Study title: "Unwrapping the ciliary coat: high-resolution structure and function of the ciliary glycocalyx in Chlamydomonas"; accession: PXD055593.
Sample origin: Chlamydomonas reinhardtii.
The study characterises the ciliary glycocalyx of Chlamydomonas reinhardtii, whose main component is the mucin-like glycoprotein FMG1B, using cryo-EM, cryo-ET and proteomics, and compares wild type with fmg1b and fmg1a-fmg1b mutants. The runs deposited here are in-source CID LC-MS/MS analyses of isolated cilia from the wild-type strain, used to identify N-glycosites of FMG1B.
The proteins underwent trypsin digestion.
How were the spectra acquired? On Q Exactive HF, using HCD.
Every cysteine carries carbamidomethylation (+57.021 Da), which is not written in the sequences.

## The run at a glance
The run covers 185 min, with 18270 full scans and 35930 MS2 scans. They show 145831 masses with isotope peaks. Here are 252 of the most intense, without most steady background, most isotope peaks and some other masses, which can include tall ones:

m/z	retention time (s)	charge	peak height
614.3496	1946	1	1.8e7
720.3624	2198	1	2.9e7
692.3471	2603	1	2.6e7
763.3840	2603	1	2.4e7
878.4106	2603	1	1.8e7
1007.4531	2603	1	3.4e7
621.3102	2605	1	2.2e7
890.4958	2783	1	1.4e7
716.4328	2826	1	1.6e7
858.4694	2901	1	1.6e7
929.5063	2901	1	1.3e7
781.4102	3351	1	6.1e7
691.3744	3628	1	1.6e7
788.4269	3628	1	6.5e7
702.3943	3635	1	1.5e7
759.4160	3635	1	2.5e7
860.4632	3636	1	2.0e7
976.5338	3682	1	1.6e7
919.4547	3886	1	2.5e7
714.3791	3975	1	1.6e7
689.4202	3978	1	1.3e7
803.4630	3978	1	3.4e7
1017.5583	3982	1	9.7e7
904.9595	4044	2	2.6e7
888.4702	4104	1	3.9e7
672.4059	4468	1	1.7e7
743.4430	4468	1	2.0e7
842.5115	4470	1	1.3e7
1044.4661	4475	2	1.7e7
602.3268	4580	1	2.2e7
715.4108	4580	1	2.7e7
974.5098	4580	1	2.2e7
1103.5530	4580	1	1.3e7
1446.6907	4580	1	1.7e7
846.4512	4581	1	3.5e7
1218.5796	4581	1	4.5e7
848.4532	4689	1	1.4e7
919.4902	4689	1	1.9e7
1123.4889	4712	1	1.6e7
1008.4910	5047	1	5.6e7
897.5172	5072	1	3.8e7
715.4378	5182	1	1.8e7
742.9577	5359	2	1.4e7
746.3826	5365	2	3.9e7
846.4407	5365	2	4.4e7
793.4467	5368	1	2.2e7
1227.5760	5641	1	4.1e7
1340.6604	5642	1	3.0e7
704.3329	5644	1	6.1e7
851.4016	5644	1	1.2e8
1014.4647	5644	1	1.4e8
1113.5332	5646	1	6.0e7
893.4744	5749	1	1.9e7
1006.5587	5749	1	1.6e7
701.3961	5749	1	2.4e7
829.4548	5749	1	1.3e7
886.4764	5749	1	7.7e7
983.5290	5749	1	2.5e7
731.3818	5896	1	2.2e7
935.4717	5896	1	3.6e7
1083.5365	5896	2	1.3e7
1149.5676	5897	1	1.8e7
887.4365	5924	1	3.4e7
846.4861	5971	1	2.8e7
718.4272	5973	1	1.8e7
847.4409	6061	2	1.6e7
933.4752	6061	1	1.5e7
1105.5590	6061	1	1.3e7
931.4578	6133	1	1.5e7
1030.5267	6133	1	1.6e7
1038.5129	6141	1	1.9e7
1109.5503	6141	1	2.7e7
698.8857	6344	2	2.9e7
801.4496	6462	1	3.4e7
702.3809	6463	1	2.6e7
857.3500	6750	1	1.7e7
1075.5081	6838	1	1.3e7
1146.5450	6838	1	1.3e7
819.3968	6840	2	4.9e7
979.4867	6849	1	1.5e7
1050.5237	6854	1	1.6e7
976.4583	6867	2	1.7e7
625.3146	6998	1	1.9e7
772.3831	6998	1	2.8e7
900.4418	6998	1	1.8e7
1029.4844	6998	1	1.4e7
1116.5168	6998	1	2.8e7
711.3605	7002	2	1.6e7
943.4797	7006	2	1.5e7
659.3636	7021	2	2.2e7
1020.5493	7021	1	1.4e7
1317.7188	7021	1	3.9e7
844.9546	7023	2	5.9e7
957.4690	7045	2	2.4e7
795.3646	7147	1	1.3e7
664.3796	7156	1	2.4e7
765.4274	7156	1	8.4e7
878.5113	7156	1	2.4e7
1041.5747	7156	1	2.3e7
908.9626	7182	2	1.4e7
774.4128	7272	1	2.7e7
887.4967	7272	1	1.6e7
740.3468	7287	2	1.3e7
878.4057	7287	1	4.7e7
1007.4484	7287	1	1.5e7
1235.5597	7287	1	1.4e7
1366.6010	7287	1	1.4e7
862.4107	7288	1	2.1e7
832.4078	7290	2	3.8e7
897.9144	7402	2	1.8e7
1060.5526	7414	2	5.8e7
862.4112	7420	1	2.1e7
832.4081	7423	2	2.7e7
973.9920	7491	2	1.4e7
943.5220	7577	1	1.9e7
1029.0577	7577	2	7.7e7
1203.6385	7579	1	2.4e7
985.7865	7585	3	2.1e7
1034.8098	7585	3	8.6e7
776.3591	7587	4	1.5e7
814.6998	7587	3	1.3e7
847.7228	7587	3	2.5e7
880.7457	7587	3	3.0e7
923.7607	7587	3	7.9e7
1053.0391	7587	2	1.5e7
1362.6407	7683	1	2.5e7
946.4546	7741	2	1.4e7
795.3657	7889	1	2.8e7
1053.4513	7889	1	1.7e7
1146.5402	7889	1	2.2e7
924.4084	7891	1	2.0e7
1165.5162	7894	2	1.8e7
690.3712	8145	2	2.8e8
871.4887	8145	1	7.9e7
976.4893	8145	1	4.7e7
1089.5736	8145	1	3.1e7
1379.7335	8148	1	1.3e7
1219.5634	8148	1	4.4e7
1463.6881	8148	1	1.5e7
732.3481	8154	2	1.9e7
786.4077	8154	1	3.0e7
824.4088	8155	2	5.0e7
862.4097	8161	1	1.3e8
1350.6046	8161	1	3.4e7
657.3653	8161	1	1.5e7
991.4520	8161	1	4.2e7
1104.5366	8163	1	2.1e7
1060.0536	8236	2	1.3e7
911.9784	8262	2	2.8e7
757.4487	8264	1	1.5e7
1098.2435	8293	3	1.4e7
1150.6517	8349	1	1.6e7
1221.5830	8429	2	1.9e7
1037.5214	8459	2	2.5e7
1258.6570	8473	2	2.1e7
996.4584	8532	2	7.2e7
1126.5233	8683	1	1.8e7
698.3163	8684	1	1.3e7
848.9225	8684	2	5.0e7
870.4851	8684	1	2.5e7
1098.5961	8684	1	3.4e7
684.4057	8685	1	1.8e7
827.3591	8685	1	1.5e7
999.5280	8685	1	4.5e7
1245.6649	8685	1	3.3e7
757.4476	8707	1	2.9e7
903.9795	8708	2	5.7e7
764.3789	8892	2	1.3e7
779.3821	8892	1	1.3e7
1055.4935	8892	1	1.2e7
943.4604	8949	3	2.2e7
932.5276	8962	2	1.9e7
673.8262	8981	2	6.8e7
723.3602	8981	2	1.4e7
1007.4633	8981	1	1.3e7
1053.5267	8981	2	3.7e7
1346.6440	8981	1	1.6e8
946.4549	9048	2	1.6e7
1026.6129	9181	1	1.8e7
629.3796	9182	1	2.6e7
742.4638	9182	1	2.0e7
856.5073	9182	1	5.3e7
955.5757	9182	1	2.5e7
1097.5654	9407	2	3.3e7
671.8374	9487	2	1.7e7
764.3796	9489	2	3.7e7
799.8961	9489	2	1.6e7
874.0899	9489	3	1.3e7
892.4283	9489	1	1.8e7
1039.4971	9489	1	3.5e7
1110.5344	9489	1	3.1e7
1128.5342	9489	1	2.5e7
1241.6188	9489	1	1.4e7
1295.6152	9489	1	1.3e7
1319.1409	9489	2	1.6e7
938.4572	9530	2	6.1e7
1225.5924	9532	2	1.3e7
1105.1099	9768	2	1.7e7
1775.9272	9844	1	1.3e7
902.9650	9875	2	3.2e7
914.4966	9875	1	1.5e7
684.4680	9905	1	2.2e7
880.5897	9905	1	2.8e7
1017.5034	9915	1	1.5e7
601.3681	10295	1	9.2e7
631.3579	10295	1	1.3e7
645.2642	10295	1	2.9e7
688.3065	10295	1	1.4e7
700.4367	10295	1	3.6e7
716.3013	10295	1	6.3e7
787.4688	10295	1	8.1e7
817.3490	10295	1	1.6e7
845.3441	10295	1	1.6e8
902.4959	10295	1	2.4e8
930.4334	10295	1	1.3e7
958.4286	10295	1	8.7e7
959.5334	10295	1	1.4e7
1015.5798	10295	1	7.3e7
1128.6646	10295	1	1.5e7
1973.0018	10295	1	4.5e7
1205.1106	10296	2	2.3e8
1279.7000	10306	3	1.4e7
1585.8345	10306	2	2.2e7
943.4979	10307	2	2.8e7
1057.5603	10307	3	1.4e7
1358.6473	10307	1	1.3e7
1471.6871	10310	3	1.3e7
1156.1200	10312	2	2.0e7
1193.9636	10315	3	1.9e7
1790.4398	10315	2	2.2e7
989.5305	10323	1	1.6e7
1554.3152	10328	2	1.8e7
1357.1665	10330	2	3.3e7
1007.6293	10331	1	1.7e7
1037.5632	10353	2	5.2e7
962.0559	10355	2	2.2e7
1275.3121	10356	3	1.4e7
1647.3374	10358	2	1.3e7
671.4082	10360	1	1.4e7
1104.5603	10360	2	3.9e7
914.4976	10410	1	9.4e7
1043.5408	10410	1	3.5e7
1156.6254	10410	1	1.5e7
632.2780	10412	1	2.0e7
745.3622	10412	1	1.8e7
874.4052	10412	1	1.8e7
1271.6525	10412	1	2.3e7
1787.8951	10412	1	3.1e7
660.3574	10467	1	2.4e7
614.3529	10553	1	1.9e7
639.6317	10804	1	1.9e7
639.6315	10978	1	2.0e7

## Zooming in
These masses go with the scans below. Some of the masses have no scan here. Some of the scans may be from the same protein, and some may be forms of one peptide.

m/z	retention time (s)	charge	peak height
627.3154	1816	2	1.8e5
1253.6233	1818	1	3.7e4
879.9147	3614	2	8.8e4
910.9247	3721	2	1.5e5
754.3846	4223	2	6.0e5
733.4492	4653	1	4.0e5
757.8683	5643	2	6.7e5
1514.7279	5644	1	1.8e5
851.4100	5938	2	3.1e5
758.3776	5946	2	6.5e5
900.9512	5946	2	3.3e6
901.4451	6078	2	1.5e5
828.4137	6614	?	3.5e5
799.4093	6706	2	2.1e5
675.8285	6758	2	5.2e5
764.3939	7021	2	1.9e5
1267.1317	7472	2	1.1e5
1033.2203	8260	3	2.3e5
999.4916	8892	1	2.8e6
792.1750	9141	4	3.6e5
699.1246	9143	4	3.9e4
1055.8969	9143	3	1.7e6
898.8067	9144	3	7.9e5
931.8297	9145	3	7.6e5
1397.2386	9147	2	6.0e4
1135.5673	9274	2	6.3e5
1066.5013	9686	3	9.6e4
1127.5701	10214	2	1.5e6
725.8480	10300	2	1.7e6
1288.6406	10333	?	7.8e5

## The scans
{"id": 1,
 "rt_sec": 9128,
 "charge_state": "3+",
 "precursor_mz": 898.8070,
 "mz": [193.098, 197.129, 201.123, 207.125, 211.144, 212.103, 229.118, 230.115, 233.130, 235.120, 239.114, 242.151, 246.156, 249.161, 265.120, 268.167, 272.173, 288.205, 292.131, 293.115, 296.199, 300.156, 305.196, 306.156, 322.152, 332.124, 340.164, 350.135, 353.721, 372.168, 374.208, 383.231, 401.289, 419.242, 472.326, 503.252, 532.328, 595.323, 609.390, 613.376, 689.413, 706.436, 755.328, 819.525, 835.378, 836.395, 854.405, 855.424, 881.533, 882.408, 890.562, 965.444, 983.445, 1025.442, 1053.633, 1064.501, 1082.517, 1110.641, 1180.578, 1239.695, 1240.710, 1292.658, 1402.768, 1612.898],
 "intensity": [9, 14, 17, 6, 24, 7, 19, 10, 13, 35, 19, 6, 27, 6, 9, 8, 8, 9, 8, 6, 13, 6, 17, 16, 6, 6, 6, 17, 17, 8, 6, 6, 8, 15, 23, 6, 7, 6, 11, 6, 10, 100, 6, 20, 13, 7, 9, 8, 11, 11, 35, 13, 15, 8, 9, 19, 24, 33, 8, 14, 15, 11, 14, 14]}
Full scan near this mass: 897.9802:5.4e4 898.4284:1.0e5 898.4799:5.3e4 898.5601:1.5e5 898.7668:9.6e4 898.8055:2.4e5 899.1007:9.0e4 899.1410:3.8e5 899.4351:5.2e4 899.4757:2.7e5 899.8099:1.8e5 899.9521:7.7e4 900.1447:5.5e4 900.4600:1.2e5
ID: LDSGDGVTHTVPIYEGYALPHAILR [near certain, 99%]
Matched peaks:
y2: 288.205
y3: 401.289
y4: 472.326
y5: 609.390
y5++: 305.196
y6: 706.436
y6++: 353.721
y7: 819.525
y8: 890.562
y9: 1053.633
y10: 1110.641
y11: 1239.695
y12: 1402.768
y14: 1612.898
b2: 229.118
b9: 882.408
b10: 983.445
b11: 1082.517
b13: 1292.658
y6-NH3: 689.413
b10-H2O: 965.444
b11-H2O: 1064.501
a2: 201.123
a9: 854.405
int(VP): 197.129
int(PH-CO): 207.125
int(PI): 211.144
int(PH): 235.120
int(TH): 239.114
int(YE-CO): 265.120
int(GYA): 292.131
int(YE): 293.115
int(PHA): 306.156
int(THT-H2O): 322.152
int(YEG-H2O): 332.124
int(THT): 340.164
int(YEG): 350.135
int(PIY): 374.208
int(ALPH): 419.242
int(PIYE): 503.252
int(PHAIL): 532.328

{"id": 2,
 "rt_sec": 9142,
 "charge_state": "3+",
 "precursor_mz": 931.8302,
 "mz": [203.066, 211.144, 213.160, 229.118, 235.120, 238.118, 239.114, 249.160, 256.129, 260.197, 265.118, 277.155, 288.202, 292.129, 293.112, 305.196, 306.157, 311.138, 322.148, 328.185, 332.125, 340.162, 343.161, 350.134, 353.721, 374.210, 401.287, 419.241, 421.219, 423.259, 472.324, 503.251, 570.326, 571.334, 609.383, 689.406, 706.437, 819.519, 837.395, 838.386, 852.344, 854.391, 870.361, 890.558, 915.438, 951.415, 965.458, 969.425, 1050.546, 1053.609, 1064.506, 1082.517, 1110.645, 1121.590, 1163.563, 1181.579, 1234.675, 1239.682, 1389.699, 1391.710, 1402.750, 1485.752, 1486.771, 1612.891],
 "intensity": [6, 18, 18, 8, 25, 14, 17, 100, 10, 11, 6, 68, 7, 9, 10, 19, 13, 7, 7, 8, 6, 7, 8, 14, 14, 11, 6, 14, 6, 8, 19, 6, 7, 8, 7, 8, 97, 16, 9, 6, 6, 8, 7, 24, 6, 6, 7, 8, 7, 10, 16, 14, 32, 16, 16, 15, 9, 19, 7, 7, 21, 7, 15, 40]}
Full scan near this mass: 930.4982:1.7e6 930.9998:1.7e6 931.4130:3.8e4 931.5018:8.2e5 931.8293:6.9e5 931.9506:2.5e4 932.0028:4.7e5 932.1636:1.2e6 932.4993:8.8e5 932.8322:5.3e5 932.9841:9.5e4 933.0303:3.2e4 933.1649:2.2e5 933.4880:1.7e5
Relative to scan 1, this peptide measures about 99.07 Da heavier. The two peak together, so the shorter may have broken off the longer in the ion source. Recurring here: scan 1's y6++, y7, y8, y9, y10, y11, y12 and y14. Shifted by that mass: that scan's b2 to 328.185 (b3 here), b10 to 1082.517 (b11 here), b11 to 1181.579 (b12 here), b13 to 1391.710 (b14 here).
ID: VLDSGDGVTHTVPIYEGYALPHAILR [near certain, 99%]
Matched peaks:
y2: 288.202
y3: 401.287
y4: 472.324
y5: 609.383
y5++: 305.196
y6: 706.437
y6++: 353.721
y7: 819.519
y8: 890.558
y9: 1053.609
y10: 1110.645
y11: 1239.682
y12: 1402.750
y14: 1612.891
b2: 213.160
b3: 328.185
b11: 1082.517
b12: 1181.579
b14: 1391.710
y6-NH3: 689.406
b11-H2O: 1064.506
b12-H2O: 1163.563
int(DS): 203.066
int(PI): 211.144
int(LD): 229.118
int(PH): 235.120
int(TH): 239.114
int(IY-CO): 249.160
int(YE-CO): 265.118
int(IY): 277.155
int(GYA): 292.129
int(YE): 293.112
int(PHA): 306.157
int(THT-H2O): 322.148
int(YEG-H2O): 332.125
int(THT): 340.162
int(YEG): 350.134
int(PIY): 374.210
int(ALPH): 419.241
int(PIYE): 503.251

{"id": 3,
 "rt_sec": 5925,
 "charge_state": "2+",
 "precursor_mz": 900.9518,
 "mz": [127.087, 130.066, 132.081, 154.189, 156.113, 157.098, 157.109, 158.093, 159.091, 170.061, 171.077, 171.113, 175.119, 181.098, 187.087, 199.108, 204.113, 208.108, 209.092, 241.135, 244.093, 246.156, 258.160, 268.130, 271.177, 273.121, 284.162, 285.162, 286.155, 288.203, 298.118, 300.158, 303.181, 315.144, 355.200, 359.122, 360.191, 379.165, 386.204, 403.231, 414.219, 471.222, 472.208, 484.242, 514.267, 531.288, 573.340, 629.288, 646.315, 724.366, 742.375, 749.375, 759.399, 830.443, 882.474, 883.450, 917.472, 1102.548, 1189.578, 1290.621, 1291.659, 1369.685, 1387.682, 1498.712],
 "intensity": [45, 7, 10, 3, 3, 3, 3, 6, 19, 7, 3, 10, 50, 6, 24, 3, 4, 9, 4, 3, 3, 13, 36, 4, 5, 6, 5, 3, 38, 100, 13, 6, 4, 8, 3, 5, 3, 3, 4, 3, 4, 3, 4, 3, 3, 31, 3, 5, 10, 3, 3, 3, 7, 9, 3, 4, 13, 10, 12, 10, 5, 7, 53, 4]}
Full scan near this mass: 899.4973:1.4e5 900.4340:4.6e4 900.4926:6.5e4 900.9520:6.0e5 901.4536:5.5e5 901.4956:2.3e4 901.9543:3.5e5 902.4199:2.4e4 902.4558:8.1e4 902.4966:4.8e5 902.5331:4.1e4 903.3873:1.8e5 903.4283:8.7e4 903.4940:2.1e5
ID: VWQPTSGQSAIDQDIR [near certain, 98%]
Matched peaks:
y1: 175.119
y2: 288.203
y3: 403.231
y4: 531.288
y5: 646.315
y6: 759.399
y7: 830.443
y8: 917.472
y10: 1102.548
y11: 1189.578
y12: 1290.621
y13: 1387.682
b2: 286.155
y1-H2O: 157.109
y1-NH3: 158.093
y2-NH3: 271.177
y3-NH3: 386.204
y4-NH3: 514.267
y5-NH3: 629.288
y6-NH3: 742.375
y14-NH3: 1498.712
y14-H2O++: 749.375
a2: 258.160
int(PT-CO): 171.113
int(PT-H2O): 181.098
int(PT): 199.108
int(DQ): 244.093
int(SGQ): 273.121
int(AID): 300.158
int(WQ): 315.144
int(DQD): 359.122
int(PTSGQ): 471.222
int(IDQD): 472.208
immonium W: 159.091

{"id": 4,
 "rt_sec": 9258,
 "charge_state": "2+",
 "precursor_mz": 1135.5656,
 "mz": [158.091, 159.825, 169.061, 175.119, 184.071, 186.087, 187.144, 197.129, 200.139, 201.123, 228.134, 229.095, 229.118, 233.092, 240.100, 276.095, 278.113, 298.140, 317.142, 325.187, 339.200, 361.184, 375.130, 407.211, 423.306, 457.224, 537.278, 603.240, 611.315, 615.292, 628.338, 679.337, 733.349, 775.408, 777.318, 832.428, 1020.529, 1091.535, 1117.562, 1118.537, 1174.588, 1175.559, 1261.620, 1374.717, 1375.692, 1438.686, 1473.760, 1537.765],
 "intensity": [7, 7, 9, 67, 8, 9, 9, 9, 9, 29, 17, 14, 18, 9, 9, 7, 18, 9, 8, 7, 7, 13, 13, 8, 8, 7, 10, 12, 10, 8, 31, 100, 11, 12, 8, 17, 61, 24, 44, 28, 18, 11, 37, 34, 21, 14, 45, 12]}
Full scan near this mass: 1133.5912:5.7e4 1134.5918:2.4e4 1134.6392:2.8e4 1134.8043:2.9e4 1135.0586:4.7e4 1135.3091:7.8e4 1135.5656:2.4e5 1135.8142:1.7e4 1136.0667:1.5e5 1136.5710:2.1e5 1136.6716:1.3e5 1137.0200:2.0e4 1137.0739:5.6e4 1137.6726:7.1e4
ID: DLYNNIVLSGGTTM(ox)FPGIADR [very likely, 90%]
Matched peaks:
y1: 175.119
y3: 361.184
y6: 628.338
y7: 775.408
y14: 1438.686
y15: 1537.765
b2: 229.118
b6: 733.349
b7: 832.428
y1-NH3: 158.091
y6-NH3: 611.315
y11-CH4SO: 1117.562
y12-CH4SO: 1174.588
y13-CH4SO: 1261.620
y15-CH4SO: 1473.760
b5-NH3: 603.240
a2: 201.123
int(GGTT): 317.142
int(PGIA): 339.200

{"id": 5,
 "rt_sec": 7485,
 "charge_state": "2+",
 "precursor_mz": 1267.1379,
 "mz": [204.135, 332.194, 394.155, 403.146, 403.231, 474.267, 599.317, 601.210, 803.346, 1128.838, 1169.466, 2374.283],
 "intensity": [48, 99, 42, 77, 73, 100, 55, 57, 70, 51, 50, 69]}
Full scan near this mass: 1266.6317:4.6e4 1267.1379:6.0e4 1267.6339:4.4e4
ID: SETGEDLAVVQVTAGQASSEVAAGAGK picked at isotope +1 [toss-up, 60%]
Matched peaks:
y2: 204.135
y4: 332.194
y5: 403.231
y6: 474.267
b8: 803.346
b6-H2O: 601.210
int(TGED): 403.146

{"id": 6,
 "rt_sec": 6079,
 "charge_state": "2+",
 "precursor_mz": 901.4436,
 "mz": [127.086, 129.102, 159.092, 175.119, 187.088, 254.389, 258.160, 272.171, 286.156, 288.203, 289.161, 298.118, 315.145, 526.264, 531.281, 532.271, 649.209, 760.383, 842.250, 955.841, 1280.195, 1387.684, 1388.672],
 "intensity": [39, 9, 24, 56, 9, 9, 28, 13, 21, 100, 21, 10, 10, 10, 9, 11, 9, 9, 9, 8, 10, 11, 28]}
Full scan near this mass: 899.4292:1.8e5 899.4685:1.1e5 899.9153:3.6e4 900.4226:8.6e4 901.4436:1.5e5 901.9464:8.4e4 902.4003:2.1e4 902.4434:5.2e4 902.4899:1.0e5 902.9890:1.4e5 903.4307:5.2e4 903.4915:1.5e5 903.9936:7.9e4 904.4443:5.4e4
Compared with scan 3, this peptide measures about 0.98 Da heavier. Recurring here: scan 3's b2, y1 and y2. Shifted by that mass: that scan's y4 to 532.271, y6 to 760.383, y13 to 1388.672.
ID: VWQPTSGQSAIDQ(deam)DIR [very likely, 85%]
Matched peaks:
y1: 175.119
y2: 288.203
y4: 532.271
y6: 760.383
y13: 1388.672
b2: 286.156
a2: 258.160
int(WQ): 315.145
immonium W: 159.092

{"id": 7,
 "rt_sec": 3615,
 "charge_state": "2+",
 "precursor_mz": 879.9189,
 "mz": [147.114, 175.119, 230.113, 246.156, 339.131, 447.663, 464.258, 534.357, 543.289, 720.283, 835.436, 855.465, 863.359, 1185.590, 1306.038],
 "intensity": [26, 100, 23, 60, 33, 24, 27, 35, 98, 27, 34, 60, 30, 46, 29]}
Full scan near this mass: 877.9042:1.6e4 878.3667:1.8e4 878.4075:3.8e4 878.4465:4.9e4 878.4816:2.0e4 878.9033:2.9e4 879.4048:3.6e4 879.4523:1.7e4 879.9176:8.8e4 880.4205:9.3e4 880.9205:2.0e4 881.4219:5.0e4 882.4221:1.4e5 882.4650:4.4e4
ID: QESSAAGASDAAAVPAEAR [very likely, 90%]
Matched peaks:
y1: 175.119
y2: 246.156
y5: 543.289
y9: 855.465
y13: 1185.590
a2: 230.113

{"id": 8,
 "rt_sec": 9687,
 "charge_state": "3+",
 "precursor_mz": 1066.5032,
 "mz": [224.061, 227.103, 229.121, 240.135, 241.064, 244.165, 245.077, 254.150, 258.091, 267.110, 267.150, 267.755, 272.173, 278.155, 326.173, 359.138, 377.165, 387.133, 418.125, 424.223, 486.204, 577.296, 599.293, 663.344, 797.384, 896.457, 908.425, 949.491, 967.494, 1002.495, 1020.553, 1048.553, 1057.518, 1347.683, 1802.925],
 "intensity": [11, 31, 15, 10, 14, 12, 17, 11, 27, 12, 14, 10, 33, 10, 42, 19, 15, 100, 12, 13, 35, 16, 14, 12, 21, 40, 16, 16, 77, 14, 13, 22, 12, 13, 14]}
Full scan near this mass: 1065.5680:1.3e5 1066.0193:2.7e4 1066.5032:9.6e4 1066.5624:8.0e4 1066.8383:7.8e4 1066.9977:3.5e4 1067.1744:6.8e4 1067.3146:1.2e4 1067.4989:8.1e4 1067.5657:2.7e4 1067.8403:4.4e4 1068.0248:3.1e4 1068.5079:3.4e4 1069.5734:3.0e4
ID: CPEVLFNPNM(ox)IGM(ox)EAVGIHDTTFNSIMK [toss-up, 50%]
Matched peaks:
y2: 278.155
b2: 258.091
b3: 387.133
b4: 486.204
b5: 599.293
a3: 359.138
int(PEV): 326.173

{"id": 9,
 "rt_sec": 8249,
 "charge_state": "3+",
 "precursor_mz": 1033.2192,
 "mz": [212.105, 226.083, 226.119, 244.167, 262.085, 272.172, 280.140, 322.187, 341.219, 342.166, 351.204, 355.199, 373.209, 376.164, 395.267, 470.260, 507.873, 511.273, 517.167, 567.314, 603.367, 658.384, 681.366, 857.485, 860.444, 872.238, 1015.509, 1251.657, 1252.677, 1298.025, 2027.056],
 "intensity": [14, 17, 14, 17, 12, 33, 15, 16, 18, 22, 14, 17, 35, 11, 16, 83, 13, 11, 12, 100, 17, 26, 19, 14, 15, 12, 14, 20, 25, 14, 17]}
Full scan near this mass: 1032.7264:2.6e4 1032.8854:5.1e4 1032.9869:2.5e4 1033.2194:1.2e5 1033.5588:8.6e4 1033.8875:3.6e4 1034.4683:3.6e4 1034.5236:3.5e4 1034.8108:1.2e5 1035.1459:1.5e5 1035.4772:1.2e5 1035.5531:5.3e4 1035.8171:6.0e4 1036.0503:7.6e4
ID: GSM(ox)NQNPLLAHAPLGTVKPVLFNNPPPEK picked at isotope +1 [toss-up, 40%]; GSM(ox)NQNPLLAHAPLGTVKPVLFN(deam)NPPPEK [long shot, 10%]
Deamidation and a 13C precursor both add about 1 Da.
Matched peaks for the leading candidate:
y3: 373.209
y4: 470.260
y5: 567.314
y6: 681.366
y11: 1251.657
y3-H2O: 355.199
b5-NH3: 517.167
int(NP): 212.105
int(M(ox)N): 262.085
int(AHA): 280.140
int(LAH): 322.187
int(FNN): 376.164
int(PLLA): 395.267

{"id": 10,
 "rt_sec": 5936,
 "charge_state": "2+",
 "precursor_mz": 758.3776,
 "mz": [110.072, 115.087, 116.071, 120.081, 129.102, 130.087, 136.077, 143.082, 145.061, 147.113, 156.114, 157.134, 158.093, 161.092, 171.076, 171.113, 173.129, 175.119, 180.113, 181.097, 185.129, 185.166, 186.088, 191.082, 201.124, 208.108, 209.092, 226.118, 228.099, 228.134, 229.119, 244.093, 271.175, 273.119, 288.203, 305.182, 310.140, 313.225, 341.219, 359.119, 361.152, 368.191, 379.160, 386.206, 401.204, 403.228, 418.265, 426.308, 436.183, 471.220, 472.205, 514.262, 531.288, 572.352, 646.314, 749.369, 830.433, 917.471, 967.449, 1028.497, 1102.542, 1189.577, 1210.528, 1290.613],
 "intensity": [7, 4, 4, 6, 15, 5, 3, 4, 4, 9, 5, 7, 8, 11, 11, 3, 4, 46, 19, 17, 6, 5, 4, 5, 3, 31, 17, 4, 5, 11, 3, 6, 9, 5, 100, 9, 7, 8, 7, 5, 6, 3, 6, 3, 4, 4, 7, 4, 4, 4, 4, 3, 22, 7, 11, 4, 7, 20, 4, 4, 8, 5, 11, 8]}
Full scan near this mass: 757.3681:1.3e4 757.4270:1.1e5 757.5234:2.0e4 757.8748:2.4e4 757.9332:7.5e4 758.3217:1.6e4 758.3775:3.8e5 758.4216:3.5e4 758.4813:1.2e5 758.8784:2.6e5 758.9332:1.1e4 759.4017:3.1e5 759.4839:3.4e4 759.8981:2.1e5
Compared with scan 3, the neutral mass is about 285.15 Da lighter. The two peak together, so the shorter may have broken off the longer in the ion source. Shared peaks include that scan's y3, y4, y5, y7, y8, y10, y11 and y12.
ID: QPTSGQSAIDQDIR [near certain, 99%]
Matched peaks:
y1: 175.119
y2: 288.203
y3: 403.228
y4: 531.288
y5: 646.314
y7: 830.433
y8: 917.471
y10: 1102.542
y11: 1189.577
y12: 1290.613
b2: 226.118
b5: 471.220
y1-NH3: 158.093
y2-NH3: 271.175
y3-NH3: 386.206
y4-NH3: 514.262
y9-NH3: 1028.497
b2-H2O: 208.108
b2-NH3: 209.092
b3-NH3: 310.140
b10-H2O: 967.449
b12-H2O: 1210.528
prec-H2O++: 749.369
int(SG): 145.061
int(AI-CO): 157.134
int(AI): 185.129
int(GQ): 186.088
int(ID-CO): 201.124
int(ID): 229.119
int(DQ): 244.093
int(SGQ): 273.119
int(DQD): 359.119
int(IDQD): 472.205

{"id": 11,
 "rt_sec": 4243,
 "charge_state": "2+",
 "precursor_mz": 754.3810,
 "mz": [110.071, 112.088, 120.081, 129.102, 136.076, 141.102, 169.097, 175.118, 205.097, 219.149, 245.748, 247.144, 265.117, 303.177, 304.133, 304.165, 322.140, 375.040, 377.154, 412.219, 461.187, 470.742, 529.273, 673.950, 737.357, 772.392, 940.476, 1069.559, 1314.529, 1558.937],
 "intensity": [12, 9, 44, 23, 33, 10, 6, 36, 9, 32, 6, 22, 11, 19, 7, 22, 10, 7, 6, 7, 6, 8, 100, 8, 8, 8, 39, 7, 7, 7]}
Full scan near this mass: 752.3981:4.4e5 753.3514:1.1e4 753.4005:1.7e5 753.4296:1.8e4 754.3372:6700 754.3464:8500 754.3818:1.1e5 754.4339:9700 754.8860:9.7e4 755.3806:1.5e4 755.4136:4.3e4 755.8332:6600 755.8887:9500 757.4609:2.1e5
ID: VFGYTPAKDPEGAR [near certain, 99%]
Matched peaks:
y1: 175.118
y3: 303.177
y5: 529.273
y7: 772.392
y9: 940.476
y9++: 470.742
b2: 247.144
b3: 304.165
a2: 219.149
int(PA-CO): 141.102
int(PA): 169.097
int(FG): 205.097
int(YT): 265.117
int(GYT): 322.140
int(PAKD): 412.219
immonium R-NH3: 112.088
immonium F: 120.081
immonium Y: 136.076

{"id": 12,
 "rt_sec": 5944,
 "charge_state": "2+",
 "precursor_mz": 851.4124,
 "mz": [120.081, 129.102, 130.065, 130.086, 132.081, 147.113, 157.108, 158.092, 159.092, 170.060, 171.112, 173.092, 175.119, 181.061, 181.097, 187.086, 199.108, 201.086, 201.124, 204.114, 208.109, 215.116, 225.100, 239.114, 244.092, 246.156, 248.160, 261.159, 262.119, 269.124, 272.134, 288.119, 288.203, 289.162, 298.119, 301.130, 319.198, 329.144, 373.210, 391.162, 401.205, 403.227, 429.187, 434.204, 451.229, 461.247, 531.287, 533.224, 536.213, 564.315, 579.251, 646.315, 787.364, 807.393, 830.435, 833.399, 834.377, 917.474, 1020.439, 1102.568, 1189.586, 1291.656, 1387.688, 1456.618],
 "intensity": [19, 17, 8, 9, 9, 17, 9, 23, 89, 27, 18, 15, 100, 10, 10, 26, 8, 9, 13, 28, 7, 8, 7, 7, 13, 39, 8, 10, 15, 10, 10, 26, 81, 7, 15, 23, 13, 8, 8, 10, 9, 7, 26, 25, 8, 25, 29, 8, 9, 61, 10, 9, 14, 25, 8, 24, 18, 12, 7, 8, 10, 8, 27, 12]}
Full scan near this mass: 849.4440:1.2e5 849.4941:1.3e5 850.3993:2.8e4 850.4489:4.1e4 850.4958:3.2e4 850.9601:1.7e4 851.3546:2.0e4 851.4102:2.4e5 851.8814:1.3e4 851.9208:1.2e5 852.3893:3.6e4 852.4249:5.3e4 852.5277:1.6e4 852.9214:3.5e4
Compared with scan 3, this peptide measures about 99.08 Da lighter. Recurring here: that scan's y3, y4, y5, y7, y8, y10, y11 and y13.
ID: WQPTSGQSAIDQDIR [near certain, 99%]
Matched peaks:
y1: 175.119
y2: 288.203
y3: 403.227
y4: 531.287
y5: 646.315
y7: 830.435
y8: 917.474
y10: 1102.568
y11: 1189.586
y13: 1387.688
y1-H2O: 157.108
y1-NH3: 158.092
b2-NH3: 298.119
immonium W: 159.092

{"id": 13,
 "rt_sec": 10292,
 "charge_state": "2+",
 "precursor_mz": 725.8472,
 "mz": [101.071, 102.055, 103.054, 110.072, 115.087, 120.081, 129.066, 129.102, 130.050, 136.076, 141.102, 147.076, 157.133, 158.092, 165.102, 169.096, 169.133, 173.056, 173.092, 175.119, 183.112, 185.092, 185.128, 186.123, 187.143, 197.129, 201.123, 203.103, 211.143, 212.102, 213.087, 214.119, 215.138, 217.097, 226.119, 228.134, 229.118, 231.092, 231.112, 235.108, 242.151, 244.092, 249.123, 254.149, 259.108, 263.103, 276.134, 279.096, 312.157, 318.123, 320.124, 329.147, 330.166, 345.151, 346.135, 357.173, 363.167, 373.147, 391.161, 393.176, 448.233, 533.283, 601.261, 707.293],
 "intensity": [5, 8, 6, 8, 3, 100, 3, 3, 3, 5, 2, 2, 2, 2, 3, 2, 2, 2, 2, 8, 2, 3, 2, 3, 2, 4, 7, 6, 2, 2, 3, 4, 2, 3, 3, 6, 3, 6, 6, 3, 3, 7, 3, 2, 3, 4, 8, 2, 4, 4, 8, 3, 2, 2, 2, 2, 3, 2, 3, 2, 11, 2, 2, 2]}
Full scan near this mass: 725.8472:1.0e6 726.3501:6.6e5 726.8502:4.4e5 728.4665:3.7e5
ID: no confident match

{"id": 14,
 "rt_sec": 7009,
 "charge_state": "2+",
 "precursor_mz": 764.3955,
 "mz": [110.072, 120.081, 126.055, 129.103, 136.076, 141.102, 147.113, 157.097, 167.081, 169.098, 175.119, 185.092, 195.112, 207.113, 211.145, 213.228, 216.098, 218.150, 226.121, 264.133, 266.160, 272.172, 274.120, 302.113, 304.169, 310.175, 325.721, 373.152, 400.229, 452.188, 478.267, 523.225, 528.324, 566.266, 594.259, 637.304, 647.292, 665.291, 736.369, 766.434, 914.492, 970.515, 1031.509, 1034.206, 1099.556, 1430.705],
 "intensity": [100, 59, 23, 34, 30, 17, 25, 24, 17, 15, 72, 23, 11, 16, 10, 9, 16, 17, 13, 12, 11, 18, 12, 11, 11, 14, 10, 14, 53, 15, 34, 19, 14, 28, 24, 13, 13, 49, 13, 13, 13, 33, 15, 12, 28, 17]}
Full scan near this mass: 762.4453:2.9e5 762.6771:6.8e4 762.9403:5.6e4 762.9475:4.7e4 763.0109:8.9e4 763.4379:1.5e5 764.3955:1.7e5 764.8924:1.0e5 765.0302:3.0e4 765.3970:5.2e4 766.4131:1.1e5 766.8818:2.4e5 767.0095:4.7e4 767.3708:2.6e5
ID: PPSFEGFTHKPQR [near certain, 99%]
Matched peaks:
y1: 175.119
y3: 400.229
y4: 528.324
y6: 766.434
y8: 970.515
y9: 1099.556
y12: 1430.705
b2: 195.112
b3-H2O: 264.133
int(PSFEGF): 665.291
immonium H: 110.072
immonium F: 120.081

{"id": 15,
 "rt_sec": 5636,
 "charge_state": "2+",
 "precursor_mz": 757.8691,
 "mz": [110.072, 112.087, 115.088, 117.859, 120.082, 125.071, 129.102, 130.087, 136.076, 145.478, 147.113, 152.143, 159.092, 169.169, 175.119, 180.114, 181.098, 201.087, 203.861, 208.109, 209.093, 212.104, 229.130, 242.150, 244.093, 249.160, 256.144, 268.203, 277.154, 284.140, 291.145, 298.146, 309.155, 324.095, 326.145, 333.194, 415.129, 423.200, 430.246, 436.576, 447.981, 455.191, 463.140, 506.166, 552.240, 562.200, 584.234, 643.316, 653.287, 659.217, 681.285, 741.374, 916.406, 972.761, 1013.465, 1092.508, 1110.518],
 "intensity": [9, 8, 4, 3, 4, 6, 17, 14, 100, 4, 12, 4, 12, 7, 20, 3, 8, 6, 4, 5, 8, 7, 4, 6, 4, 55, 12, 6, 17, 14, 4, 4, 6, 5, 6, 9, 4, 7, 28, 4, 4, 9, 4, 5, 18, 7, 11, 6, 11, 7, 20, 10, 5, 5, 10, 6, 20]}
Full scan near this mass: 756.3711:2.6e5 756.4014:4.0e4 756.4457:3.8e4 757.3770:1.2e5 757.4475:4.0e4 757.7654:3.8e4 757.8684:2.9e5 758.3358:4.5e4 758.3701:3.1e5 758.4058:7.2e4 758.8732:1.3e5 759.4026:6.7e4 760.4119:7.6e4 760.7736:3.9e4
ID: YLQPPNNEEPWK [near certain, 99%]
Matched peaks:
y1: 147.113
y2: 333.194
y3: 430.246
y7: 916.406
y8: 1013.465
y9: 1110.518
b2: 277.154
y1-H2O: 129.102
y1-NH3: 130.087
y9-H2O: 1092.508
a2: 249.160
int(PN): 212.104
int(LQ): 242.150
int(NE): 244.093
int(PW-CO): 256.144
int(PW): 284.140
int(PPN): 309.155
int(PNN): 326.145
int(PPNN): 423.200
int(PNNE): 455.191
int(PPNNE): 552.240
int(PNNEE): 584.234
int(PPNNEE): 681.285
immonium Y: 136.076
immonium W: 159.092

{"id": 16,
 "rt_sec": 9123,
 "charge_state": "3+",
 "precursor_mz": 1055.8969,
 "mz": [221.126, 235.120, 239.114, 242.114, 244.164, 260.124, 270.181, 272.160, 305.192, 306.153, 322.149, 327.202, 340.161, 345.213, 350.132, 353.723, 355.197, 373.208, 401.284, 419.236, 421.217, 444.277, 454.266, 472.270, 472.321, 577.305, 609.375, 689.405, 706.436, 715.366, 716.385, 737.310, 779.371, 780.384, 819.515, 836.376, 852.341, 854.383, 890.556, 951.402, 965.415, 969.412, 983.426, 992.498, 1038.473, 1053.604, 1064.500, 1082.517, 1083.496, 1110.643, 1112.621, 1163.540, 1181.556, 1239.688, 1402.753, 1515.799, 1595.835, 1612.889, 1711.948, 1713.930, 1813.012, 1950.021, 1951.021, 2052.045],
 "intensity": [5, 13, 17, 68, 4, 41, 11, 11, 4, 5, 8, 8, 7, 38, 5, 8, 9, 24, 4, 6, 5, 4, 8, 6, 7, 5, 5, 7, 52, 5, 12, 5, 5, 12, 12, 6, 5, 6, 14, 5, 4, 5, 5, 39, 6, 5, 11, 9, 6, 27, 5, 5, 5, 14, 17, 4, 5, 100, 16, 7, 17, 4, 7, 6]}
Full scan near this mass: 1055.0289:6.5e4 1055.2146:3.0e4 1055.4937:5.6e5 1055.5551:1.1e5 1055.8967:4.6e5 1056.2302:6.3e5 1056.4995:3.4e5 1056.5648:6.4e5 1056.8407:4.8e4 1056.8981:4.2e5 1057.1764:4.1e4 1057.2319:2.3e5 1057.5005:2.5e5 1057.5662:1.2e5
Compared with scan 2, this peptide measures about 372.20 Da heavier. The peaks in common include that scan's y6++, y7, y8, y9, y10, y11, y12 and y14.
ID: TTGIVLDSGDGVTHTVPIYEGYALPHAILR [near certain, 99%]
Matched peaks:
y3: 401.284
y4: 472.321
y5: 609.375
y5++: 305.192
y6: 706.436
y6++: 353.723
y7: 819.515
y8: 890.556
y9: 1053.604
y10: 1110.643
y11: 1239.688
y12: 1402.753
y14: 1612.889
y15: 1711.948
y16: 1813.012
y17: 1950.021
b3: 260.124
b4: 373.208
b5: 472.270
y6-NH3: 689.405
y6-NH3++: 345.213
y14-NH3: 1595.835
b3-H2O: 242.114
b4-H2O: 355.197
b5-H2O: 454.266
a5: 444.277
int(PH): 235.120
int(TH): 239.114
int(GIV): 270.181
int(TGI): 272.160
int(PHA): 306.153
int(THT-H2O): 322.149
int(THT): 340.161
int(YEG): 350.132
int(ALPH): 419.236
y17 iso1: 1951.021

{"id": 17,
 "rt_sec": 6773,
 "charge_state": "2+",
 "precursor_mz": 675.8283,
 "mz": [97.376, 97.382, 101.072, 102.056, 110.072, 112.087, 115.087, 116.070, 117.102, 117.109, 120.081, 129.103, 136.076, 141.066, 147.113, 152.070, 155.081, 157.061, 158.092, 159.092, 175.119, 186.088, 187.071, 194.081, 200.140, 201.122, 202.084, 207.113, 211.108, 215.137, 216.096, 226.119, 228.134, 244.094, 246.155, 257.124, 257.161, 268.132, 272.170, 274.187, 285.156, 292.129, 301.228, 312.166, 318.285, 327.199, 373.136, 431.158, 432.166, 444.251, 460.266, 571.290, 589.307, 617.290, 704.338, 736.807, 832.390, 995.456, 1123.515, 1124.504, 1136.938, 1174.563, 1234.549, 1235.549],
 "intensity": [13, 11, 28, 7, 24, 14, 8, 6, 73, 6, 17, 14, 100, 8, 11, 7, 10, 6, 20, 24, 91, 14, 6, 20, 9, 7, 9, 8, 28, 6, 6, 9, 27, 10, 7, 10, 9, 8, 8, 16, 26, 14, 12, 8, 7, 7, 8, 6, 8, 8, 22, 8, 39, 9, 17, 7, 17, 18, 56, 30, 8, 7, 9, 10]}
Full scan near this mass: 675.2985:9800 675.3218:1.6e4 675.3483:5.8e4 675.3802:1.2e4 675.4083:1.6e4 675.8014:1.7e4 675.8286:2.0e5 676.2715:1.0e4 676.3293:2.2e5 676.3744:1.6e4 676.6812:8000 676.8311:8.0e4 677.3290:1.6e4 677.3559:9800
ID: VQGAYQDEWVR [near certain, 99%]
Matched peaks:
y1: 175.119
y2: 274.187
y3: 460.266
y4: 589.307
y5: 704.338
y6: 832.390
y7: 995.456
y9: 1123.515
b2: 228.134
b3: 285.156
y1-NH3: 158.092
y10-NH3: 1234.549
y10-H2O++: 617.290
b2-NH3: 211.108
b3-NH3: 268.132
a2: 200.140
a3: 257.161
int(QG): 186.088
int(QD-CO): 216.096
int(QD): 244.094
int(QGA): 257.124
int(YQ): 292.129
int(QDE): 373.136
int(DEW): 431.158
immonium Q: 101.072
immonium E: 102.056
immonium R-NH3: 112.087
immonium Y: 136.076
immonium W: 159.092
y10-NH3 iso1: 1235.549

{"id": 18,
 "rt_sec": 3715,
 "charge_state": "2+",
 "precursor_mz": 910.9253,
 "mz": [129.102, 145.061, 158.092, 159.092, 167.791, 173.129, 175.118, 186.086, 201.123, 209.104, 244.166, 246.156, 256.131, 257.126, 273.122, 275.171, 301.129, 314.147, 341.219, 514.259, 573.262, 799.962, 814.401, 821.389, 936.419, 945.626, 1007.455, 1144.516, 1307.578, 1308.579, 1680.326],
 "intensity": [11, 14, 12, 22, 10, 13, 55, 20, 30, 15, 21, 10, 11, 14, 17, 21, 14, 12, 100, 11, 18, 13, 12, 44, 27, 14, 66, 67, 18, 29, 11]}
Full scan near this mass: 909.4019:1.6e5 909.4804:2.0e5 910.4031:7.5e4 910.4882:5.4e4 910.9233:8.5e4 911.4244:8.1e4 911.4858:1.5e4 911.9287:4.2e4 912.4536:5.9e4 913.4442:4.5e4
ID: LSGQQYHADNTSSWAR [near certain, 99%]
Matched peaks:
y1: 175.118
y2: 246.156
y7: 821.389
y8: 936.419
y9: 1007.455
y10: 1144.516
y11: 1307.578
b2: 201.123
b5: 514.259
y1-NH3: 158.092
a2: 173.129
int(SG): 145.061
int(GQ): 186.086
int(HA): 209.104
int(QQ): 257.126
int(SGQ): 273.122
int(YH): 301.129
int(GQQ): 314.147
immonium W: 159.092

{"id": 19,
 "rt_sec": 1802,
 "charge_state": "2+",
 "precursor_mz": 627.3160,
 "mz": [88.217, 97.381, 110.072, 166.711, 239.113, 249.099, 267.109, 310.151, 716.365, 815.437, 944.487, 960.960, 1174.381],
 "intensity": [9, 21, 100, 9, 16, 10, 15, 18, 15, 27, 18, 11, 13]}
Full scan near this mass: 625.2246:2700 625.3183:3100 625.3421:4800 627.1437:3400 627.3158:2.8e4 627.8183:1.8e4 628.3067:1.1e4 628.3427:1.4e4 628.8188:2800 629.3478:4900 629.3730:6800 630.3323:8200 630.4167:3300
ID: TAHEVNAASPTR [very likely, 90%]
Matched peaks:
y7: 716.365
y8: 815.437
y9: 944.487
b3: 310.151
int(HE-CO): 239.113
int(HE-H2O): 249.099
int(HE): 267.109
immonium H: 110.072

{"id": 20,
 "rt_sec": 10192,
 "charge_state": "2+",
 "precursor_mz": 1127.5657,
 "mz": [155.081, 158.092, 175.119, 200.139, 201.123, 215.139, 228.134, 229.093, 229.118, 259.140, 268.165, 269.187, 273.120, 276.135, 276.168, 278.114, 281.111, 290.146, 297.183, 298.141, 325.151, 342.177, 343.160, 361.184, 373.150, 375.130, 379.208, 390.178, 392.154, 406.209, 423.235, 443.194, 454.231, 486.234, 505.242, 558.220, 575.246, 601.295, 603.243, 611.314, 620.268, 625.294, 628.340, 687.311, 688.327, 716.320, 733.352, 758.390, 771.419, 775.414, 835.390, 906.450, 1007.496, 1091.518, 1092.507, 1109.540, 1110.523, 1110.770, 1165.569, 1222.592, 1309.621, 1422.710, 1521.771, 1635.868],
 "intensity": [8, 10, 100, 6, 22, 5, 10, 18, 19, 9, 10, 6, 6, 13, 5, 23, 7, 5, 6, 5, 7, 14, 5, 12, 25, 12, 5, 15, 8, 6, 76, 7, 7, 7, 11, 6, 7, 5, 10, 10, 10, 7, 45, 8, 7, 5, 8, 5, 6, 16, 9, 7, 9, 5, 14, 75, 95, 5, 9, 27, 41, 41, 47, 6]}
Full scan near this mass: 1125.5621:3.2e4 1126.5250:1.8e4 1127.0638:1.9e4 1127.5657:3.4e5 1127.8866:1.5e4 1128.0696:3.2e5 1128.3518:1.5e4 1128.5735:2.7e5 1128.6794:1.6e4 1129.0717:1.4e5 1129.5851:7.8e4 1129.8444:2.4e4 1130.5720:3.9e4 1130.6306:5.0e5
Against scan 4, this peptide measures about 16.00 Da lighter. Recurring here: scan 4's b2, b6, y1, y3, y6 and y7. Shifted by that mass: that scan's y14 to 1422.710, y15 to 1521.771.
ID: DLYNNIVLSGGTTMFPGIADR [near certain, 98%]
Matched peaks:
y1: 175.119
y2: 290.146
y3: 361.184
y6: 628.340
y7: 775.414
y8: 906.450
y9: 1007.496
y11: 1165.569
y12: 1222.592
y13: 1309.621
y14: 1422.710
y15: 1521.771
b2: 229.118
b5: 620.268
b6: 733.352
y1-NH3: 158.092
y2-NH3: 273.120
y6-NH3: 611.314
y7-NH3: 758.390
y10-NH3: 1091.518
b5-NH3: 603.243
b6-NH3: 716.320
a2: 201.123
int(PG): 155.081
int(NI-CO): 200.139
int(NI): 228.134
int(NN): 229.093
int(PGI): 268.165
int(YN): 278.114
int(NNI): 342.177
int(YNN): 392.154
int(PGIAD): 454.231
int(LYNN): 505.242

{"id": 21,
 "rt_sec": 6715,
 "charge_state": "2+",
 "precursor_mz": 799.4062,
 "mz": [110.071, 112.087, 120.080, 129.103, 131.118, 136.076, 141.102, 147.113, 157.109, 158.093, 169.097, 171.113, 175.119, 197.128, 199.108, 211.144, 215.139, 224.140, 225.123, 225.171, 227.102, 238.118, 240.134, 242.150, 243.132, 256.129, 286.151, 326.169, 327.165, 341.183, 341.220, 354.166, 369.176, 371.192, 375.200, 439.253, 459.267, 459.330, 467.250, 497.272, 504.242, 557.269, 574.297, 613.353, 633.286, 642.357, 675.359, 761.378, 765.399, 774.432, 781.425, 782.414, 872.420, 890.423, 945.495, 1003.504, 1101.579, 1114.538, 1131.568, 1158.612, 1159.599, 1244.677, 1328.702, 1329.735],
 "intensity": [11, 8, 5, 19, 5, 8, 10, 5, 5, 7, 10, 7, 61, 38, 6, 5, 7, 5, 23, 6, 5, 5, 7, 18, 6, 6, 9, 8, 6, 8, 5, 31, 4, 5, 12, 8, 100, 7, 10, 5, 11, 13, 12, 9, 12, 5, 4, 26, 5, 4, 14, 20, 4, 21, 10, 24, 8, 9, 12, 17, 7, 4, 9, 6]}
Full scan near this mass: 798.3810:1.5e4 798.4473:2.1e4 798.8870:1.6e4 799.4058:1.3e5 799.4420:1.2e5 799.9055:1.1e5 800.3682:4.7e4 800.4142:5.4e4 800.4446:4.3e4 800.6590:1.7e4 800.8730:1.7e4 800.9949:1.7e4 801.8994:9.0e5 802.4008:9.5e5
ID: (pyro)-QLELQLEKEEAER [near certain, 99%]
Matched peaks:
y1: 175.119
y3: 375.200
y4: 504.242
y5: 633.286
y6: 761.378
y7: 890.423
y8: 1003.504
y9: 1131.568
b2: 225.123
b3: 354.166
b4: 467.250
y1-H2O: 157.109
y1-NH3: 158.093
y2-H2O: 286.151
y9-NH3: 1114.538
a2: 197.128
a3: 326.169
a4: 439.253
int(LE-CO): 215.139
int(LQ): 242.150
int(LE): 243.132
int(ELQ): 371.192
immonium R-NH3: 112.087

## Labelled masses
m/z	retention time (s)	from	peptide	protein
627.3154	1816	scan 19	TAHEVNAASPTR	CFAP77
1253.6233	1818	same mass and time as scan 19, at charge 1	TAHEVNAASPTR	CFAP77
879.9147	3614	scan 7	QESSAAGASDAAAVPAEAR	Uncharacterized protein (A0A2K3CUY1)
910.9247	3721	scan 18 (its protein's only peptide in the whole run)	LSGQQYHADNTSSWAR	TCTEX2B (rests on one peptide)
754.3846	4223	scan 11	VFGYTPAKDPEGAR	CFAP77
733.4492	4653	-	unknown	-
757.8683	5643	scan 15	YLQPPNNEEPWK	CFAP77
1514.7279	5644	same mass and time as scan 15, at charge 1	YLQPPNNEEPWK	CFAP77
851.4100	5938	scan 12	WQPTSGQSAIDQDIR	CFAP77
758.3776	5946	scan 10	QPTSGQSAIDQDIR	CFAP77
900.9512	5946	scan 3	VWQPTSGQSAIDQDIR	CFAP77
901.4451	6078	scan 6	VWQPTSGQSAIDQ(deam)DIR	CFAP77
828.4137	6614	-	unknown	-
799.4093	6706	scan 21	(pyro)-QLELQLEKEEAER	Uncharacterized protein (A0A2K3CUY1)
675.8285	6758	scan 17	VQGAYQDEWVR	CFAP77
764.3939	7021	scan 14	PPSFEGFTHKPQR	Uncharacterized protein (A0A2K3CUY1)
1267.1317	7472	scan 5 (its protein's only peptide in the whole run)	SETGEDLAVVQVTAGQASSEVAAGAGK picked at isotope +1 (uncertain)	SAP domain-containing protein (A8J0A0), if the peptide is right (rests on one peptide)
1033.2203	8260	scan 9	GSM(ox)NQNPLLAHAPLGTVKPVLFNNPPPEK picked at isotope +1 (only a guess)	CFAP77, if the peptide is right
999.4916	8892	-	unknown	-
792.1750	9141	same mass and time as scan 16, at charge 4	TTGIVLDSGDGVTHTVPIYEGYALPHAILR	Actin (P53498)
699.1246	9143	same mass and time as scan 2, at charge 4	VLDSGDGVTHTVPIYEGYALPHAILR	Actin (P53498)
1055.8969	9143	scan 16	TTGIVLDSGDGVTHTVPIYEGYALPHAILR	Actin (P53498)
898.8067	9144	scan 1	LDSGDGVTHTVPIYEGYALPHAILR	Actin (P53498)
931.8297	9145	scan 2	VLDSGDGVTHTVPIYEGYALPHAILR	Actin (P53498)
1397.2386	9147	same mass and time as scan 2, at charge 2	VLDSGDGVTHTVPIYEGYALPHAILR	Actin (P53498)
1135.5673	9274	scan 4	DLYNNIVLSGGTTM(ox)FPGIADR	Actin (P53498)
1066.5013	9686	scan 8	CPEVLFNPNM(ox)IGM(ox)EAVGIHDTTFNSIMK (uncertain)	Actin (P53498), if the peptide is right
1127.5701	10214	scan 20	DLYNNIVLSGGTTMFPGIADR	Actin (P53498)
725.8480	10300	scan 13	unknown	-
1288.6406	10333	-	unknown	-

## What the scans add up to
- Scans 1, 2, 4, 16 and 20: 4 peptides of Actin (P53498). These scans cover residues 150-179 and 294-314 of its 377 residues. Scan 8 may belong here too.
- Scans 3, 6, 10, 11, 12, 15, 17 and 19: 7 peptides of Cilia- and flagella-associated protein 77 (CFAP77, A8IB22). These scans cover residues 2-17, 52-65, 121-132, 174-184 and 219-230 of its 270 residues. Scan 9 may belong here too.
- Scans 7, 14 and 21: 3 peptides of Uncharacterized protein (CHLRE_16g682850v5, A0A2K3CUY1). These scans cover residues 107-119, 203-215 and 714-732 of its 864 residues.